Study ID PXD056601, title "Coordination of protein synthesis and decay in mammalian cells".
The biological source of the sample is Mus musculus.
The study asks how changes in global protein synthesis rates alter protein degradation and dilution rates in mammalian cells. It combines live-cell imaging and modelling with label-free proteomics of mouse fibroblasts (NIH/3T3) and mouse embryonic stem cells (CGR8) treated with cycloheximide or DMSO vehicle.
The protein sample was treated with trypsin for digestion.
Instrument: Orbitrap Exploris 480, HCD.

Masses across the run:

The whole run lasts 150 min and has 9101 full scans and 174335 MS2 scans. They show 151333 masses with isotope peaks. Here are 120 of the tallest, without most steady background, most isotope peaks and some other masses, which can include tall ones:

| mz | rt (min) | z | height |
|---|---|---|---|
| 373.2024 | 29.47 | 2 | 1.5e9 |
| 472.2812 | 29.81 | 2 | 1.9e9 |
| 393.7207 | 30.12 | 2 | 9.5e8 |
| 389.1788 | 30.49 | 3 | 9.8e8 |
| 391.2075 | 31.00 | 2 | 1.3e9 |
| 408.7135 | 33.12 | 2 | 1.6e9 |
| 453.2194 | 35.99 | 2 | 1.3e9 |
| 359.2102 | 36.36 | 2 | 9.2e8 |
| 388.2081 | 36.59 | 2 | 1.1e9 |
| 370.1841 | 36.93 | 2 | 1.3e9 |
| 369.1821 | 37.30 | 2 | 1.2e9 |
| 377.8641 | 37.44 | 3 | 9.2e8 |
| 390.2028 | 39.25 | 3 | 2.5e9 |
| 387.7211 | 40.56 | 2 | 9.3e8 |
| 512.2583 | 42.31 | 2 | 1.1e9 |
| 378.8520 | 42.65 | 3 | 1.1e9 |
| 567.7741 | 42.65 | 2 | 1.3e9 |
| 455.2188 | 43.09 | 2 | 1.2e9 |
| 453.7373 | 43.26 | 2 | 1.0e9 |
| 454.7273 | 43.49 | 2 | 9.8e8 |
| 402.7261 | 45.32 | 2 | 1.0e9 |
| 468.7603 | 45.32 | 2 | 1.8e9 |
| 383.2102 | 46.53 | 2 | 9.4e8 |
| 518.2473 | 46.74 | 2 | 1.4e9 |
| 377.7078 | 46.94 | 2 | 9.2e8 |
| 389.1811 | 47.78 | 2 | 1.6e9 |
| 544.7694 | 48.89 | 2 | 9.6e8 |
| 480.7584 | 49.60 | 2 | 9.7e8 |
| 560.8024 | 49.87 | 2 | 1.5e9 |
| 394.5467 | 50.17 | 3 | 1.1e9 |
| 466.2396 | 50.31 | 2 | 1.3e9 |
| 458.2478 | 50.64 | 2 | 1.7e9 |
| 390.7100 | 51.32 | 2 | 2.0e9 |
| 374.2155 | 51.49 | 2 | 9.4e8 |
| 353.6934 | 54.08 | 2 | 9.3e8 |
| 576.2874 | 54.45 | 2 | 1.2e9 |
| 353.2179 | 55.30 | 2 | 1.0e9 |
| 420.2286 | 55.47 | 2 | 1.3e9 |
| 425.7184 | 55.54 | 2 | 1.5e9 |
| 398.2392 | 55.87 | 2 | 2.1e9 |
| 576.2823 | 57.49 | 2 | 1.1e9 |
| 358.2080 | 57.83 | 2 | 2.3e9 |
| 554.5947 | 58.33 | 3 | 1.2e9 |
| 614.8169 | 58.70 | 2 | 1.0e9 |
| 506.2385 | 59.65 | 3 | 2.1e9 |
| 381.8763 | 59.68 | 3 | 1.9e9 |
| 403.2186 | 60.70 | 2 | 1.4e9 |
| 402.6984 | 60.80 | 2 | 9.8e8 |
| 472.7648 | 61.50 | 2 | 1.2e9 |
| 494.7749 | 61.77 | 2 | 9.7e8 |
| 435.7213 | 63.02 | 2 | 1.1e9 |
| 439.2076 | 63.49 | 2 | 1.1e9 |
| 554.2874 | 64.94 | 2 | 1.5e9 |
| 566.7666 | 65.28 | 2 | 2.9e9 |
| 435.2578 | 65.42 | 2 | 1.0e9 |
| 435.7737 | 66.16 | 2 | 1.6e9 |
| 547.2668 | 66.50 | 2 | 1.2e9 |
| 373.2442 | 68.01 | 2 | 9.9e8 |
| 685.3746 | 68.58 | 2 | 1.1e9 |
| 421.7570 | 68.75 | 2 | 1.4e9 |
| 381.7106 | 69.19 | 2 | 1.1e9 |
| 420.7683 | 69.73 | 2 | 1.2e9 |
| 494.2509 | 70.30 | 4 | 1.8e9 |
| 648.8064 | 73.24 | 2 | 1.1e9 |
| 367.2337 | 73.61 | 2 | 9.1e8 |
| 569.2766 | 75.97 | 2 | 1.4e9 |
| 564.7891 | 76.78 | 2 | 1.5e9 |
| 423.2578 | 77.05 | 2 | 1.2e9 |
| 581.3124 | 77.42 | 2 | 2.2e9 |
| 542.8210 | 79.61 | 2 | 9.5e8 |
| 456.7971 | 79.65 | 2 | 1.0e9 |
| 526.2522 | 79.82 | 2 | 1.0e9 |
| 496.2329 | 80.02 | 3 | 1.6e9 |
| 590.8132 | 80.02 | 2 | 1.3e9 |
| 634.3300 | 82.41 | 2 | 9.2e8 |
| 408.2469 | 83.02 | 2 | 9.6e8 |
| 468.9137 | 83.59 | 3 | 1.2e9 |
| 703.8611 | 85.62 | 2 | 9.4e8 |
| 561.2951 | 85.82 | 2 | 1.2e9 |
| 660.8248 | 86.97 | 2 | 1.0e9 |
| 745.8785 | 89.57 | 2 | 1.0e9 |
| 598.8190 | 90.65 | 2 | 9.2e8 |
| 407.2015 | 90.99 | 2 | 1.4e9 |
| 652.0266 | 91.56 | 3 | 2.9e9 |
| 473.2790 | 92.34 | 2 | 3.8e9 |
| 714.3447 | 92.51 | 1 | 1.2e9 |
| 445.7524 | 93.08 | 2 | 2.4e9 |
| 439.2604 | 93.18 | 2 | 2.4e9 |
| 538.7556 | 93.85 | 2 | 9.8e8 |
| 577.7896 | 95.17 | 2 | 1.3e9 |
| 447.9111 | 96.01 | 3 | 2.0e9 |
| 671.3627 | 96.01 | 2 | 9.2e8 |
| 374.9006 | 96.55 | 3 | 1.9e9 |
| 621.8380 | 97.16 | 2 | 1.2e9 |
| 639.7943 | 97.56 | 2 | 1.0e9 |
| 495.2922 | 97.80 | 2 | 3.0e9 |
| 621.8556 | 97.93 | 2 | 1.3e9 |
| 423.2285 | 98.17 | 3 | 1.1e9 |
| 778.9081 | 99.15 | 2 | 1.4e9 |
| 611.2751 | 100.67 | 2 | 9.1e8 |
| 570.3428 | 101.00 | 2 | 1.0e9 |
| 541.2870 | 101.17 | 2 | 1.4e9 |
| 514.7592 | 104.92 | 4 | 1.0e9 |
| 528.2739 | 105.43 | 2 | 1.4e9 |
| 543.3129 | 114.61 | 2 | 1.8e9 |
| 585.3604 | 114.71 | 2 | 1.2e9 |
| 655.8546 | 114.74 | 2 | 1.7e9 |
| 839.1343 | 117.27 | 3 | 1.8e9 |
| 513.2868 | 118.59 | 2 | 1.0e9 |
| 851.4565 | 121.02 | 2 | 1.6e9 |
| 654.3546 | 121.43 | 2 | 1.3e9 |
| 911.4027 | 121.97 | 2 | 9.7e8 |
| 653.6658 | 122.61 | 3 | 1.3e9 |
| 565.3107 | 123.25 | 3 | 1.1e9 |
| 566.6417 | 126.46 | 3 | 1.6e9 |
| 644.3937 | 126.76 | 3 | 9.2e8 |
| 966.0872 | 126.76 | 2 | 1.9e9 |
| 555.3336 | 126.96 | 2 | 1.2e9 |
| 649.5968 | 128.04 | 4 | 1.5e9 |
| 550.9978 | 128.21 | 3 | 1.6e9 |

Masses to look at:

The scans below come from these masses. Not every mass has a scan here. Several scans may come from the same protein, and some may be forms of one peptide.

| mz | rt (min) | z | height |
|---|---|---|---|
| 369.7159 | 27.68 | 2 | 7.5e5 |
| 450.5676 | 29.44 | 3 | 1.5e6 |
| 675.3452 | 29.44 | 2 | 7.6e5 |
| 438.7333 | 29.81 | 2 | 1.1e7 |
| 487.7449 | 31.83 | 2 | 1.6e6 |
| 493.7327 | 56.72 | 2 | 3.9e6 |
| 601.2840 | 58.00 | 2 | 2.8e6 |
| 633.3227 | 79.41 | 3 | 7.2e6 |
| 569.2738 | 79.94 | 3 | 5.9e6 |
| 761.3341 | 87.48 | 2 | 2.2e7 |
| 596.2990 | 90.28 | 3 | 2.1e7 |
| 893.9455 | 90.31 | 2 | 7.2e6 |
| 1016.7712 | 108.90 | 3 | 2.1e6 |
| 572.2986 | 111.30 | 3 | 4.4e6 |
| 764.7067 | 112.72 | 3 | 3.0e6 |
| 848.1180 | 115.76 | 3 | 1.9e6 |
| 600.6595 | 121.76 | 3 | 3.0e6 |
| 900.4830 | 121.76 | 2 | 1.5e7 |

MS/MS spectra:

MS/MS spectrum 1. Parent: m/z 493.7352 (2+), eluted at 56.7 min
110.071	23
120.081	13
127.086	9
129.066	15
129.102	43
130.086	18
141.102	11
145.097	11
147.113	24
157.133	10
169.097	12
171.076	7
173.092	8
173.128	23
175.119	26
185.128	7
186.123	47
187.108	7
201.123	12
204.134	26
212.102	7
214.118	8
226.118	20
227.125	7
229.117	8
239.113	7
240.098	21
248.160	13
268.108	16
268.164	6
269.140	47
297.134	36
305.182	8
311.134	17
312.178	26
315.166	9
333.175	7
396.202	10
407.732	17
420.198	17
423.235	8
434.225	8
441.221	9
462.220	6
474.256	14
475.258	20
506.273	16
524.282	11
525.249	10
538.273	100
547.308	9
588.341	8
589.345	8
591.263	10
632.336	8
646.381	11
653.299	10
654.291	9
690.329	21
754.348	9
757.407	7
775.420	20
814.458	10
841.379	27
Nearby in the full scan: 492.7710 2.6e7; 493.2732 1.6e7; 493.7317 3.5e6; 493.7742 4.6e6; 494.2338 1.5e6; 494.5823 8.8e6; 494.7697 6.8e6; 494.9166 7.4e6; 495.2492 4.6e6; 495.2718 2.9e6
Matched peaks: none made
Call: unassigned
Seems to contain ions of: QQALTVSTDPEHR (3+), giving y1 175.119, y2 312.178, y3 441.221, y4 538.273, y5 653.299, y6 754.348, y7 841.379

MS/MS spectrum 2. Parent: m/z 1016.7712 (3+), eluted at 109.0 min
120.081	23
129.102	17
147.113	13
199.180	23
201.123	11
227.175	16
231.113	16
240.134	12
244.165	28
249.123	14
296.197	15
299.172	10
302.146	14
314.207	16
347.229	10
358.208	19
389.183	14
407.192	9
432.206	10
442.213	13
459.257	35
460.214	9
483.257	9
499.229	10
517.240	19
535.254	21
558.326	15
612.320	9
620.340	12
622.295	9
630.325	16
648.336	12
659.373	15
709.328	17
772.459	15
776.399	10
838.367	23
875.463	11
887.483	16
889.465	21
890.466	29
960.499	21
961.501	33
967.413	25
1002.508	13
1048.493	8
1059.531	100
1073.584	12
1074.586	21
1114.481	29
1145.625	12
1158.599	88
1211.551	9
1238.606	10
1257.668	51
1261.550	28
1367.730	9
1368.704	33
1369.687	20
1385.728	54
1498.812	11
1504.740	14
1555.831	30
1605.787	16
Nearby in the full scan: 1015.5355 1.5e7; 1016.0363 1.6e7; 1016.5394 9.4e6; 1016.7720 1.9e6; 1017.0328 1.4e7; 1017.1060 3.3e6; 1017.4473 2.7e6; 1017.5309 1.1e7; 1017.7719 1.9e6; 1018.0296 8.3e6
Matched peaks:
ion	m/z
y9	1114.481
y10	1261.550
y8	967.413
immonium F	120.081
y7	838.367
y6	709.328
b2-18	240.134
y5	622.295
Call: EKPAC(cam)NAQELEEC(cam)DIFFEESSSLC(cam)R (0.90)
Protein: NudC domain-containing protein 1 (Nudcd1, Q6PIP5)
Looks chimeric with: LISLTDENALAGNEELTVK (2+), giving y1 147.113, b2 227.175, b3 314.207, y3 347.229, y8 889.465, y9 960.499, y10 1073.584

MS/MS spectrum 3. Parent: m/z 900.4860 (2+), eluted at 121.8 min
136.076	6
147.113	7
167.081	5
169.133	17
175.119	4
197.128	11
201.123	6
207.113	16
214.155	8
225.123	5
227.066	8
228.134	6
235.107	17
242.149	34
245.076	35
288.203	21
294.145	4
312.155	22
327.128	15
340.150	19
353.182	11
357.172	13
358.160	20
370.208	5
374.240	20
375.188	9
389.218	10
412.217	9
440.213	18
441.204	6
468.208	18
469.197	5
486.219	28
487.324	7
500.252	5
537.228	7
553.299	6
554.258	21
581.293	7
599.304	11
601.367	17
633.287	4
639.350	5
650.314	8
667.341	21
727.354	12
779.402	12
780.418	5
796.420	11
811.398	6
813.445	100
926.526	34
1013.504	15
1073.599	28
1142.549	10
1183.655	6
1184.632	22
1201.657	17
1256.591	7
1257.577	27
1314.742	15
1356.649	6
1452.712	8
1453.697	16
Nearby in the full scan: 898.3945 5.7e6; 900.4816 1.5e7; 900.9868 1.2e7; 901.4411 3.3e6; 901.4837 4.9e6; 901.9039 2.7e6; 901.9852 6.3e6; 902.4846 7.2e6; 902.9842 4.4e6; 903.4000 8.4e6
Matched peaks:
ion	m/z
y7	813.445
b2	245.076
int IQ	242.149
y8	926.526
b4	486.219
y9	1073.599
y10-17	1184.632
int PDNIN	554.258
int PDNINI	667.341
b3	358.160
y3	374.240
b3-18	340.150
b4-18	468.208
int LPDN	440.213
y10	1201.657
y5	601.367
y11	1314.742
int PDN	327.128
b6	727.354
y7-17	796.420
b5	599.304
int IQF	389.218
b2-18	227.066
int IQ-28	214.155
y1	147.113
y4	487.324
b5-18	581.293
y10-18	1183.655
int NI	228.134
int QIQ	370.208
b4-17	469.197
Call: EDIQIQFLPDNINIK (0.90)
Protein: NudC domain-containing protein 1 (Nudcd1, Q6PIP5)
Looks chimeric with: AYLPVNESFGFTADLR (2+), giving y1 175.119, b2 235.107, y2 288.203, y7 779.402, y9 1013.504, y10 1142.549, y11 1256.591, y13 1452.712

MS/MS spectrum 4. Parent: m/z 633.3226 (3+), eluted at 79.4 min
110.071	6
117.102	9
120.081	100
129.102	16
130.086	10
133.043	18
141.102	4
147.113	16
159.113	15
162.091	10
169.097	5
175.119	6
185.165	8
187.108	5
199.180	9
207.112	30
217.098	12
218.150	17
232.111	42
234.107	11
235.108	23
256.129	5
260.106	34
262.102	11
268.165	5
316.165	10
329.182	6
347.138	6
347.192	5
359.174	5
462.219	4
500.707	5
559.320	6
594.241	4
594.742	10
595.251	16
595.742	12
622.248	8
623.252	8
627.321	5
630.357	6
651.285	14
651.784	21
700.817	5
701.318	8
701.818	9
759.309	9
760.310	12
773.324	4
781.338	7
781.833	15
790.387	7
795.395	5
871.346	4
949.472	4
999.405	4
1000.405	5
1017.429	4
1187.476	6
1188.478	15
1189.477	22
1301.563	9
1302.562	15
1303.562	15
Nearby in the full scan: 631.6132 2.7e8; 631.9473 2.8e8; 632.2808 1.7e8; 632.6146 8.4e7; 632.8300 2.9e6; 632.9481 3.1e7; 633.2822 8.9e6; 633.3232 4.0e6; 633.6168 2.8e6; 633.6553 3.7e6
Matched peaks:
ion	m/z
immonium C(cam)	133.043
y7	790.387
y5	559.320
y1	175.119
y6	630.357
prec-18^3+	627.321
b7-17	795.395
Call: QGELLRDPAQC(cam)AAIAER (0.90)
Protein: NudC domain-containing protein 1 (Nudcd1, Q6PIP5)

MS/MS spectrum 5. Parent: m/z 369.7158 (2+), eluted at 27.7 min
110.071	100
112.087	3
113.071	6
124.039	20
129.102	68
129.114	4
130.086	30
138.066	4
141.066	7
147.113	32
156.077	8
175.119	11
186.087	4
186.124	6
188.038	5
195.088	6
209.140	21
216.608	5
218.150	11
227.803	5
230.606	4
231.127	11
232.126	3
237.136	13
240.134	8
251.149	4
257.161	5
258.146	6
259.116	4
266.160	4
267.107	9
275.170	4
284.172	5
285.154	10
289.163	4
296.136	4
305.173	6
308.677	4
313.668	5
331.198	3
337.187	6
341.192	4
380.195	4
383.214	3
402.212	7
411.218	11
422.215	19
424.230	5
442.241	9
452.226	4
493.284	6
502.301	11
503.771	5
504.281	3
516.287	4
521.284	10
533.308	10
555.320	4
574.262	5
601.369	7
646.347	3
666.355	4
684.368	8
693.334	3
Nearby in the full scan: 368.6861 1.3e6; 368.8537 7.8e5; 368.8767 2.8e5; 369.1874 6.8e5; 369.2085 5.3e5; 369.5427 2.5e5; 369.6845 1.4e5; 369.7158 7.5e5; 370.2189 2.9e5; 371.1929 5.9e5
Matched peaks:
ion	m/z
immonium H	110.071
y1-18	129.102
y1	147.113
y1-17	130.086
a2	209.140
b4	422.215
b2	237.136
y5	502.301
y2	218.150
int VGQ	285.154
b5	521.284
y6	601.369
int GQ	186.087
a3	266.160
Call: HVGQVAK (0.99)
Protein: NudC domain-containing protein 1 (Nudcd1, Q6PIP5)

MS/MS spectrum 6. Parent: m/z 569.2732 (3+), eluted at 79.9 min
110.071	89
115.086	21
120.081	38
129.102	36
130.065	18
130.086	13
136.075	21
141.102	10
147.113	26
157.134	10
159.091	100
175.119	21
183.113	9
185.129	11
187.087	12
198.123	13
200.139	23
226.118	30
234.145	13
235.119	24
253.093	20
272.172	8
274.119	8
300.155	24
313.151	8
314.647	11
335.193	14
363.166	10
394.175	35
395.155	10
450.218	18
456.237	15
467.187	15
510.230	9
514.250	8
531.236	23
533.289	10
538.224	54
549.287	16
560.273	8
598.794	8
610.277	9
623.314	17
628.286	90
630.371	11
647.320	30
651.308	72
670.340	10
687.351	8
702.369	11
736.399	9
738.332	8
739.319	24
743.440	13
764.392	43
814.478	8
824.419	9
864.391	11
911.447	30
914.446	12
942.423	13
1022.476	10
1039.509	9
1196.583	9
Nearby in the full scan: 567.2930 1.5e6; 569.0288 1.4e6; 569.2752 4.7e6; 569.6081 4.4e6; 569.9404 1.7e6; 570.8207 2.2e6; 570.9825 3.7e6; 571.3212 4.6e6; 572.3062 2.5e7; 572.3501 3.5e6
Matched peaks:
ion	m/z
immonium W	159.091
y5	628.286
immonium H	110.071
b6	651.308
b5	538.224
b7	764.392
y1-18	129.102
y3	394.175
int QP	226.118
y1	147.113
int PH	235.119
y6-17	739.319
int DAL	300.155
y4	531.236
b2	253.093
a6	623.314
b4	467.187
y2	234.145
y1-17	130.086
y7	942.423
int QP-28	198.123
int AL	185.129
y5^2+	314.647
int AL-28	157.134
a5	510.230
a7	736.399
y5-18	610.277
y6-18	738.332
Call: HDVDALLWQPHC(cam)SK (0.99)
Protein: NudC domain-containing protein 1 (Nudcd1, Q6PIP5)

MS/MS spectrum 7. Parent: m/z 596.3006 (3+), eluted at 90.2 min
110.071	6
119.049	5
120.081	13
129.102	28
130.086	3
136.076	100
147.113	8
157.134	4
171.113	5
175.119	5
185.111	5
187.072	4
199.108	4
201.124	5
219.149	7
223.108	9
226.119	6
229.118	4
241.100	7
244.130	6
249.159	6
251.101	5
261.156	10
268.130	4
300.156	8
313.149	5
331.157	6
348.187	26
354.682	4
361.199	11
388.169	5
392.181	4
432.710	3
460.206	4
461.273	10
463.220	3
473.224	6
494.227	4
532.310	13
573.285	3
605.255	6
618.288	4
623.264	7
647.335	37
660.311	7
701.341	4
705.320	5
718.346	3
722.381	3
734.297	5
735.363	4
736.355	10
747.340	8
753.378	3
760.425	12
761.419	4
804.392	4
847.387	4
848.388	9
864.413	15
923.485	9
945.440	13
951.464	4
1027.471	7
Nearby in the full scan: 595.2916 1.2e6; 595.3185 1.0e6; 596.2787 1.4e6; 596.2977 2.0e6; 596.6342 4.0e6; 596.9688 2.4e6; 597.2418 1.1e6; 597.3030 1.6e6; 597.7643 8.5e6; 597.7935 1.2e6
Matched peaks:
ion	m/z
immonium Y	136.076
y6	647.335
y1-18	129.102
y3	348.187
b7	864.413
y5	532.310
y7	760.425
y2	261.156
b6	736.355
y4	461.273
a2	223.108
y8	923.485
int IDA	300.156
y1	147.113
b5	623.264
b8	1027.471
y2-17	244.130
b5-18	605.255
y3-17	331.157
b2	251.101
int IS	201.124
int ID	229.118
b7-17	847.387
int DA	187.072
b4	494.227
int YID	392.181
int SDKE	460.206
y1-17	130.086
b6-18	718.346
b7^2+	432.710
int YIDA	463.220
Call: YSDKELQYIDAISNK (0.99)
Protein: BAR/IMD domain-containing adapter protein 2 (Baiap2, Q8BKX1)

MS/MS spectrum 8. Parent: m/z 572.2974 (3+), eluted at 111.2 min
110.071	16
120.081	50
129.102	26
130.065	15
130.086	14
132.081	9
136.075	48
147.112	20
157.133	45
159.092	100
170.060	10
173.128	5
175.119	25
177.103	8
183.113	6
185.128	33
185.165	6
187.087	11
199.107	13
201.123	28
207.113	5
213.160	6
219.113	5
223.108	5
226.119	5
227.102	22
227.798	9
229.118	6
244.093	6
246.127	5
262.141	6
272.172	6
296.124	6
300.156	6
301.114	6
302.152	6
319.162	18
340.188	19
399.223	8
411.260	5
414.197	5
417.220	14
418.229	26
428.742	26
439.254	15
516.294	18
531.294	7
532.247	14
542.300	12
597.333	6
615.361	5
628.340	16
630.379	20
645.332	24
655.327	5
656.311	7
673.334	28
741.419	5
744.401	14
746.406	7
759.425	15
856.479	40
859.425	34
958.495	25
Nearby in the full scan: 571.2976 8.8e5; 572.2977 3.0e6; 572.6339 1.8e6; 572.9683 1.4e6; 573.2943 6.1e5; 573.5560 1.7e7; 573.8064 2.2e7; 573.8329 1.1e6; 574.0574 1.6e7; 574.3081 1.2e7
Matched peaks:
ion	m/z
immonium W	159.092
y8	856.479
b7	859.425
b6	673.334
y8^2+	428.742
y4	418.229
y1-18	129.102
y6	630.379
y1	147.112
int PEL	340.188
y3	319.162
y7	759.425
int PELV	439.254
y1-17	130.086
b5	542.300
b6-17	656.311
y2	262.141
int EGL	300.156
int GLM	302.152
int NEG	301.114
y7-18	741.419
b6-18	655.327
b2-17	226.119
int NEGL	414.197
Call: KNEGLMWPELVVGDK (0.99)
Protein: NudC domain-containing protein 1 (Nudcd1, Q6PIP5)

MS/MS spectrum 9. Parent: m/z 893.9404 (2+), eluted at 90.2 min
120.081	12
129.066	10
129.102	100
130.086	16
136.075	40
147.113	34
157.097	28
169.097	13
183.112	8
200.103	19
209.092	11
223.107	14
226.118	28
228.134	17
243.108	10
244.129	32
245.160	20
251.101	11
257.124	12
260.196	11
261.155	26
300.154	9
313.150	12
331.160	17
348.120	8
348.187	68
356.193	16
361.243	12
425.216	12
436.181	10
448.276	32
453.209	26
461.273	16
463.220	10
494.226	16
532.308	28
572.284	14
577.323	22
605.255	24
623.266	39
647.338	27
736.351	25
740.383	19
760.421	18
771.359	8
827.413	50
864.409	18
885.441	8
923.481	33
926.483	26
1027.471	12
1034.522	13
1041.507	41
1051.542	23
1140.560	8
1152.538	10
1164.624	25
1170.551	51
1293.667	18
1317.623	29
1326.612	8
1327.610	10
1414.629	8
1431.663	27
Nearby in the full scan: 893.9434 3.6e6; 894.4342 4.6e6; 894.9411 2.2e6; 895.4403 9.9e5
The same neutral mass as scan 7, in a different charge state and at about the same time. Shared peaks include that scan's y1, y2, y3, y4, y5, y6, y7 and y8.
Matched peaks:
ion	m/z
y1-18	129.102
y3	348.187
immonium Y	136.075
b5	623.266
y1	147.113
y8	923.481
y2-17	244.129
y5	532.308
y6	647.338
y2	261.155
y10	1164.624
b6	736.351
b5-18	605.255
y9	1051.542
b7	864.409
y11	1293.667
y7	760.421
y3-17	331.160
y4	461.273
b4	494.226
y1-17	130.086
a2	223.107
y9-17	1034.522
b8	1027.471
b2	251.101
int YIDA	463.220
b11 13C	1327.610
int IDA	300.154
b11	1326.612
b9	1140.560
b3-18	348.120
Call: YSDKELQYIDAISNK (0.90)
Protein: BAR/IMD domain-containing adapter protein 2 (Baiap2, Q8BKX1)

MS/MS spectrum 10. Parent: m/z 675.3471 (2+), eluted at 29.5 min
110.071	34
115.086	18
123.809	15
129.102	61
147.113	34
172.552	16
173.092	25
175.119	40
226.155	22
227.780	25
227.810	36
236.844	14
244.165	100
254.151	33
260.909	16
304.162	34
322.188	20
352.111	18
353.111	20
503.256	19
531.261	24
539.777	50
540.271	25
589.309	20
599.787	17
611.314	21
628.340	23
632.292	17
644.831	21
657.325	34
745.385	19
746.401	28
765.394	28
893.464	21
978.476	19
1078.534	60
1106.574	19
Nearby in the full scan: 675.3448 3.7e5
Matched peaks:
ion	m/z
y2	244.165
y1-18	129.102
y9	1078.534
y9^2+	539.777
y1	147.113
immonium H	110.071
b3-18	254.151
y6	765.394
b2	173.092
y9-17^2+	531.261
y5	628.340
y2-18	226.155
y7	893.464
y5-17	611.314
y10^2+	589.309
b9	978.476
Call: ATVGQQHQQQPK (0.99)
Protein: YLP motif-containing protein 1 (Ylpm1, D3YWX2)

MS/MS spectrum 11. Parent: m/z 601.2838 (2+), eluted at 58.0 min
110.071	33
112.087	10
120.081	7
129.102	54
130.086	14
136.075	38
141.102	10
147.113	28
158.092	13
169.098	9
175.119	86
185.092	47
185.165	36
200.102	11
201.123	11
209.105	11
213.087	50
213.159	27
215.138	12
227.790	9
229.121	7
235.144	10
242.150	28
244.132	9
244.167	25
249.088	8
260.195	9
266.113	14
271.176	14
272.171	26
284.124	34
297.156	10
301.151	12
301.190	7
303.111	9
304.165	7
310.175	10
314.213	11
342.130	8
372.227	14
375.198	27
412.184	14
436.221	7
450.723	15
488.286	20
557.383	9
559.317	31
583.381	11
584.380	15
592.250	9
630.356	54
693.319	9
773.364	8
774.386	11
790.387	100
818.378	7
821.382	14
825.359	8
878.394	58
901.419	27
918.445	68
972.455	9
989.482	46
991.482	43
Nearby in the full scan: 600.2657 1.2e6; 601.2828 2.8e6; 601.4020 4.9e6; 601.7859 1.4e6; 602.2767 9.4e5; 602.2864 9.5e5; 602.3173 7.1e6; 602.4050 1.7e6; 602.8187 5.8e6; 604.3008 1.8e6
Compared with scan 4, this peptide measures about 696.39 Da lighter. Shared peaks include scan 4's y1, y5, y6 and y7.
Matched peaks:
ion	m/z
y7	790.387
y1	175.119
y8	918.445
y6	630.356
b2	213.087
a2	185.092
y9	989.482
b3	284.124
y5	559.317
y3	375.198
y8-17	901.419
y4	488.286
y8-18^2+	450.723
b4	412.184
b3-18	266.113
y1-17	158.092
int AQ	200.102
int PAQ	297.156
immonium R-17	112.087
int PA-28	141.102
int PA	169.098
int C(cam)AA	303.111
y9-17	972.455
y7-17	773.364
y2	304.165
Call: DPAQC(cam)AAIAER (0.99)
Protein: NudC domain-containing protein 1 (Nudcd1, Q6PIP5)

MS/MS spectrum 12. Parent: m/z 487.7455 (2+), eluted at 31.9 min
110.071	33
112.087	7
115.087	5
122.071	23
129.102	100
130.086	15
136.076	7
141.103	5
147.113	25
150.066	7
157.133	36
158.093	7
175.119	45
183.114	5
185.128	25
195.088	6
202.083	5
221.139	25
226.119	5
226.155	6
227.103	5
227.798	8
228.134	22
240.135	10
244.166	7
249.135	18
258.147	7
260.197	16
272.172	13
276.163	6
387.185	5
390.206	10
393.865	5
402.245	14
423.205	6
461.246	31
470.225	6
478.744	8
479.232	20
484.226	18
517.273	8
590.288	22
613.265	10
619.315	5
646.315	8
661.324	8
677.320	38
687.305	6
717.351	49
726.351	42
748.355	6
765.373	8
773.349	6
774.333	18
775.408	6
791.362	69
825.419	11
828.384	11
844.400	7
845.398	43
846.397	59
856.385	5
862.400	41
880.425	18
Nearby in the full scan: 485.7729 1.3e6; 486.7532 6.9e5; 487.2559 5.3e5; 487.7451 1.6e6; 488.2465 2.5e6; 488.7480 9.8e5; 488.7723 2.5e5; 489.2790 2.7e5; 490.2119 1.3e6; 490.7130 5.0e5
Matched peaks:
ion	m/z
y7	846.397
y6	717.351
y1	175.119
prec-17^2+	479.232
y3	402.245
y7-18	828.384
b2-18	240.135
y5	646.315
prec-18^2+	478.744
y4	517.273
y1-17	158.093
immonium R-17	112.087
b2	258.147
b6	687.305
Call: KEAEDNLR (0.65); alternatively KEAEDNIR (0.25)
These differ only by I and L, which have the same mass.
Protein: Asparagine--tRNA ligase, cytoplasmic (Nars1, Q8BP47) (or a close relative)

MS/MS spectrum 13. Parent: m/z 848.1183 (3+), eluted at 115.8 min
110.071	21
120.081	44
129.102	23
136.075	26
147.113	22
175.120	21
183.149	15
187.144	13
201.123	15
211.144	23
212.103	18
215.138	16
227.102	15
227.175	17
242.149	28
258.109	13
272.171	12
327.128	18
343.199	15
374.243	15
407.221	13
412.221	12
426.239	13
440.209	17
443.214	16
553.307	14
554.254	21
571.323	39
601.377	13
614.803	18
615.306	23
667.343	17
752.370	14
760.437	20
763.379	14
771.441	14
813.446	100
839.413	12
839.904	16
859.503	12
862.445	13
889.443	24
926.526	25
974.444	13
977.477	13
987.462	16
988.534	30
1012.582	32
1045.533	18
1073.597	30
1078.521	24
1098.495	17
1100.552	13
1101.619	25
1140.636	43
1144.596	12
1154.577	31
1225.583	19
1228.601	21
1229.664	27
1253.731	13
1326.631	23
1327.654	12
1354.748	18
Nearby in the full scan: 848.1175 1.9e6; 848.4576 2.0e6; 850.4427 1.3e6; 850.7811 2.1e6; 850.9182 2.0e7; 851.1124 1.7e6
Relative to scan 3, this peptide measures about 742.38 Da heavier. The peaks in common include scan 3's y1, y3, y5, y7, y8 and y9. Moved by the same mass: scan 3's b2 to 987.462 (b9 here), b3 to 1100.552 (b10 here), b4 to 1228.601 (b11 here).
Matched peaks:
ion	m/z
y7	813.446
immonium F	120.081
y9	1073.597
y8	926.526
b2	211.144
y1-18	129.102
b6	615.306
y1	147.113
int PDNIN	554.254
b11	1228.601
int PDN	327.128
b11^2+	614.803
int PDNINI	667.343
b9	987.462
a2	183.149
y3	374.243
y7^2+	407.221
b10	1100.552
y5	601.377
Call: LPESSTKEDIQIQFLPDNINIK (0.99)
Protein: NudC domain-containing protein 1 (Nudcd1, Q6PIP5)
Looks chimeric with: TIQTIQGAITGDILPR (2+), giving y1 175.120, b2 215.138, y2 272.171, b3 343.199, y7 771.441, y10 1012.582, y11 1140.636

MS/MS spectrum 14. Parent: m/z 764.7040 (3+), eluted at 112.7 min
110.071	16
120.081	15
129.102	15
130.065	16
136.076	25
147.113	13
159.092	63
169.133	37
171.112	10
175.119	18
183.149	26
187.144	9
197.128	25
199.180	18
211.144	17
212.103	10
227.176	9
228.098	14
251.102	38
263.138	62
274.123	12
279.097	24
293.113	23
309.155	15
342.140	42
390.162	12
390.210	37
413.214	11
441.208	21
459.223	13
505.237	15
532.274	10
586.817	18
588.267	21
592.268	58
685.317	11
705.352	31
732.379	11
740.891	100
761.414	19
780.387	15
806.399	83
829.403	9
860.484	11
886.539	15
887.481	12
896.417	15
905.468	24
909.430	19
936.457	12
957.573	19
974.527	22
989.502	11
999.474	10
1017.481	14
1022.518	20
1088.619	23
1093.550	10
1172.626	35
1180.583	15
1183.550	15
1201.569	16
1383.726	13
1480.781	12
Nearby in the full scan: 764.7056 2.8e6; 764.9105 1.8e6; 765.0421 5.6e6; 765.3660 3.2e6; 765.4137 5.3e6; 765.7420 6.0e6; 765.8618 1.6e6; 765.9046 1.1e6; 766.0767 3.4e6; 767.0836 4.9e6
Matched peaks:
ion	m/z
y8	806.399
immonium W	159.092
y6	592.268
y4	390.210
y7	705.352
y9	905.468
y1	175.119
immonium H	110.071
b11	1201.569
immonium F	120.081
y5	505.237
b11-18	1183.550
b9	1017.481
b2	274.123
b12-18^2+	685.317
b9-18	999.474
b7	829.403
Call: LC(cam)ASIHFTSPSWVTLSDGTGR (0.99)
Protein: NudC domain-containing protein 1 (Nudcd1, Q6PIP5)
Looks chimeric with: DYASALETFAEGQK (2+), giving y1 147.113, b2 279.097, y5 532.274, y7 780.387, y8 909.430, y9 1022.518, y10 1093.550, y11 1180.583

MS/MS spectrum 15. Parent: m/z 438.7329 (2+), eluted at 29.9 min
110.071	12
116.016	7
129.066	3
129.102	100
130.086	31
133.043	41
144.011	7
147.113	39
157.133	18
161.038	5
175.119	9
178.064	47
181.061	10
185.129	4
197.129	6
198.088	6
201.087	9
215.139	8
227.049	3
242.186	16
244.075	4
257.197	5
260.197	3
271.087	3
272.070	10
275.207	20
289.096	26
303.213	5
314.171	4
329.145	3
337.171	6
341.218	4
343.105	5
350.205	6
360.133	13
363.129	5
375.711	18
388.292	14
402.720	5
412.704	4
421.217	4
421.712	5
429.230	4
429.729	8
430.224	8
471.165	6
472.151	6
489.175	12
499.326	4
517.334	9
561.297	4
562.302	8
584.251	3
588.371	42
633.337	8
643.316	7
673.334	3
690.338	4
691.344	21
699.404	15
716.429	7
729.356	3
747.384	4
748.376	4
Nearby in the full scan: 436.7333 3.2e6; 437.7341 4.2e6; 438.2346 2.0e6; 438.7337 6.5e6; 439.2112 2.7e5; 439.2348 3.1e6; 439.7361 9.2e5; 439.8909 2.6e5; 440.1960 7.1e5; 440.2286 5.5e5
Matched peaks:
ion	m/z
y1-18	129.102
y5	588.371
a1	133.043
y1	147.113
y1-17	130.086
b2	289.096
y2	275.207
int LK	242.186
y6-17	699.404
y3	388.292
b3	360.133
b4	489.175
b2-17	272.070
int AE	201.087
y4	517.334
prec-17^2+	430.224
prec-18^2+	429.729
y6	716.429
b4-18	471.165
y6-17^2+	350.205
b4-17	472.151
b3-17	343.105
y2-18	257.197
y4-18	499.326
int AEL	314.171
b2-18	271.087
b5-18	584.251
int QAE	329.145
Call: C(cam)QAELKK (0.99)
Protein: BAR/IMD domain-containing adapter protein 2 (Baiap2, Q8BKX1)

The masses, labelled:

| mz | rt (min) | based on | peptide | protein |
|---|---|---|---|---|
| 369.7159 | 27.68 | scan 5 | HVGQVAK | Nudcd1 |
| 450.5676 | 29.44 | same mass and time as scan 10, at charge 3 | ATVGQQHQQQPK | Ylpm1 |
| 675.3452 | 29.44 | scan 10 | ATVGQQHQQQPK | Ylpm1 |
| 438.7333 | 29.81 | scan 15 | C(cam)QAELKK | Baiap2 |
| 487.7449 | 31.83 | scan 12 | KEAEDNLR (I or L uncertain) | Nars1 (or a close relative) |
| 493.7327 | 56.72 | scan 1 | unknown | - |
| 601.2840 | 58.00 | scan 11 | DPAQC(cam)AAIAER | Nudcd1 |
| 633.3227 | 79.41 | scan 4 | QGELLRDPAQC(cam)AAIAER | Nudcd1 |
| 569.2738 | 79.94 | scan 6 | HDVDALLWQPHC(cam)SK | Nudcd1 |
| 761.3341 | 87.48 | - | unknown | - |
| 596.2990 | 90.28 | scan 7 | YSDKELQYIDAISNK | Baiap2 |
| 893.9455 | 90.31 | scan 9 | YSDKELQYIDAISNK | Baiap2 |
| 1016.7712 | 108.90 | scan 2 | EKPAC(cam)NAQELEEC(cam)DIFFEESSSLC(cam)R | Nudcd1 |
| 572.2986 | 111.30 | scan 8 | KNEGLMWPELVVGDK | Nudcd1 |
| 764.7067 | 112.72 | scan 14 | LC(cam)ASIHFTSPSWVTLSDGTGR | Nudcd1 |
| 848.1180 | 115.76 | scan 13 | LPESSTKEDIQIQFLPDNINIK | Nudcd1 |
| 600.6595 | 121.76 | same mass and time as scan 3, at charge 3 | EDIQIQFLPDNINIK | Nudcd1 |
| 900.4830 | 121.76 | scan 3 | EDIQIQFLPDNINIK | Nudcd1 |

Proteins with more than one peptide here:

- Scans 2, 3, 4, 5, 6, 8, 11, 13 and 14: 9 peptides of NudC domain-containing protein 1 (Nudcd1, Q6PIP5). These scans cover residues 114-134, 292-313, 350-381, 397-421, 458-471 and 537-543 of its 582 residues.
- Scans 7, 9 and 15: 2 peptides of BAR/IMD domain-containing adapter protein 2 (Baiap2, Q8BKX1). These scans cover residues 137-143 and 157-171 of its 535 residues.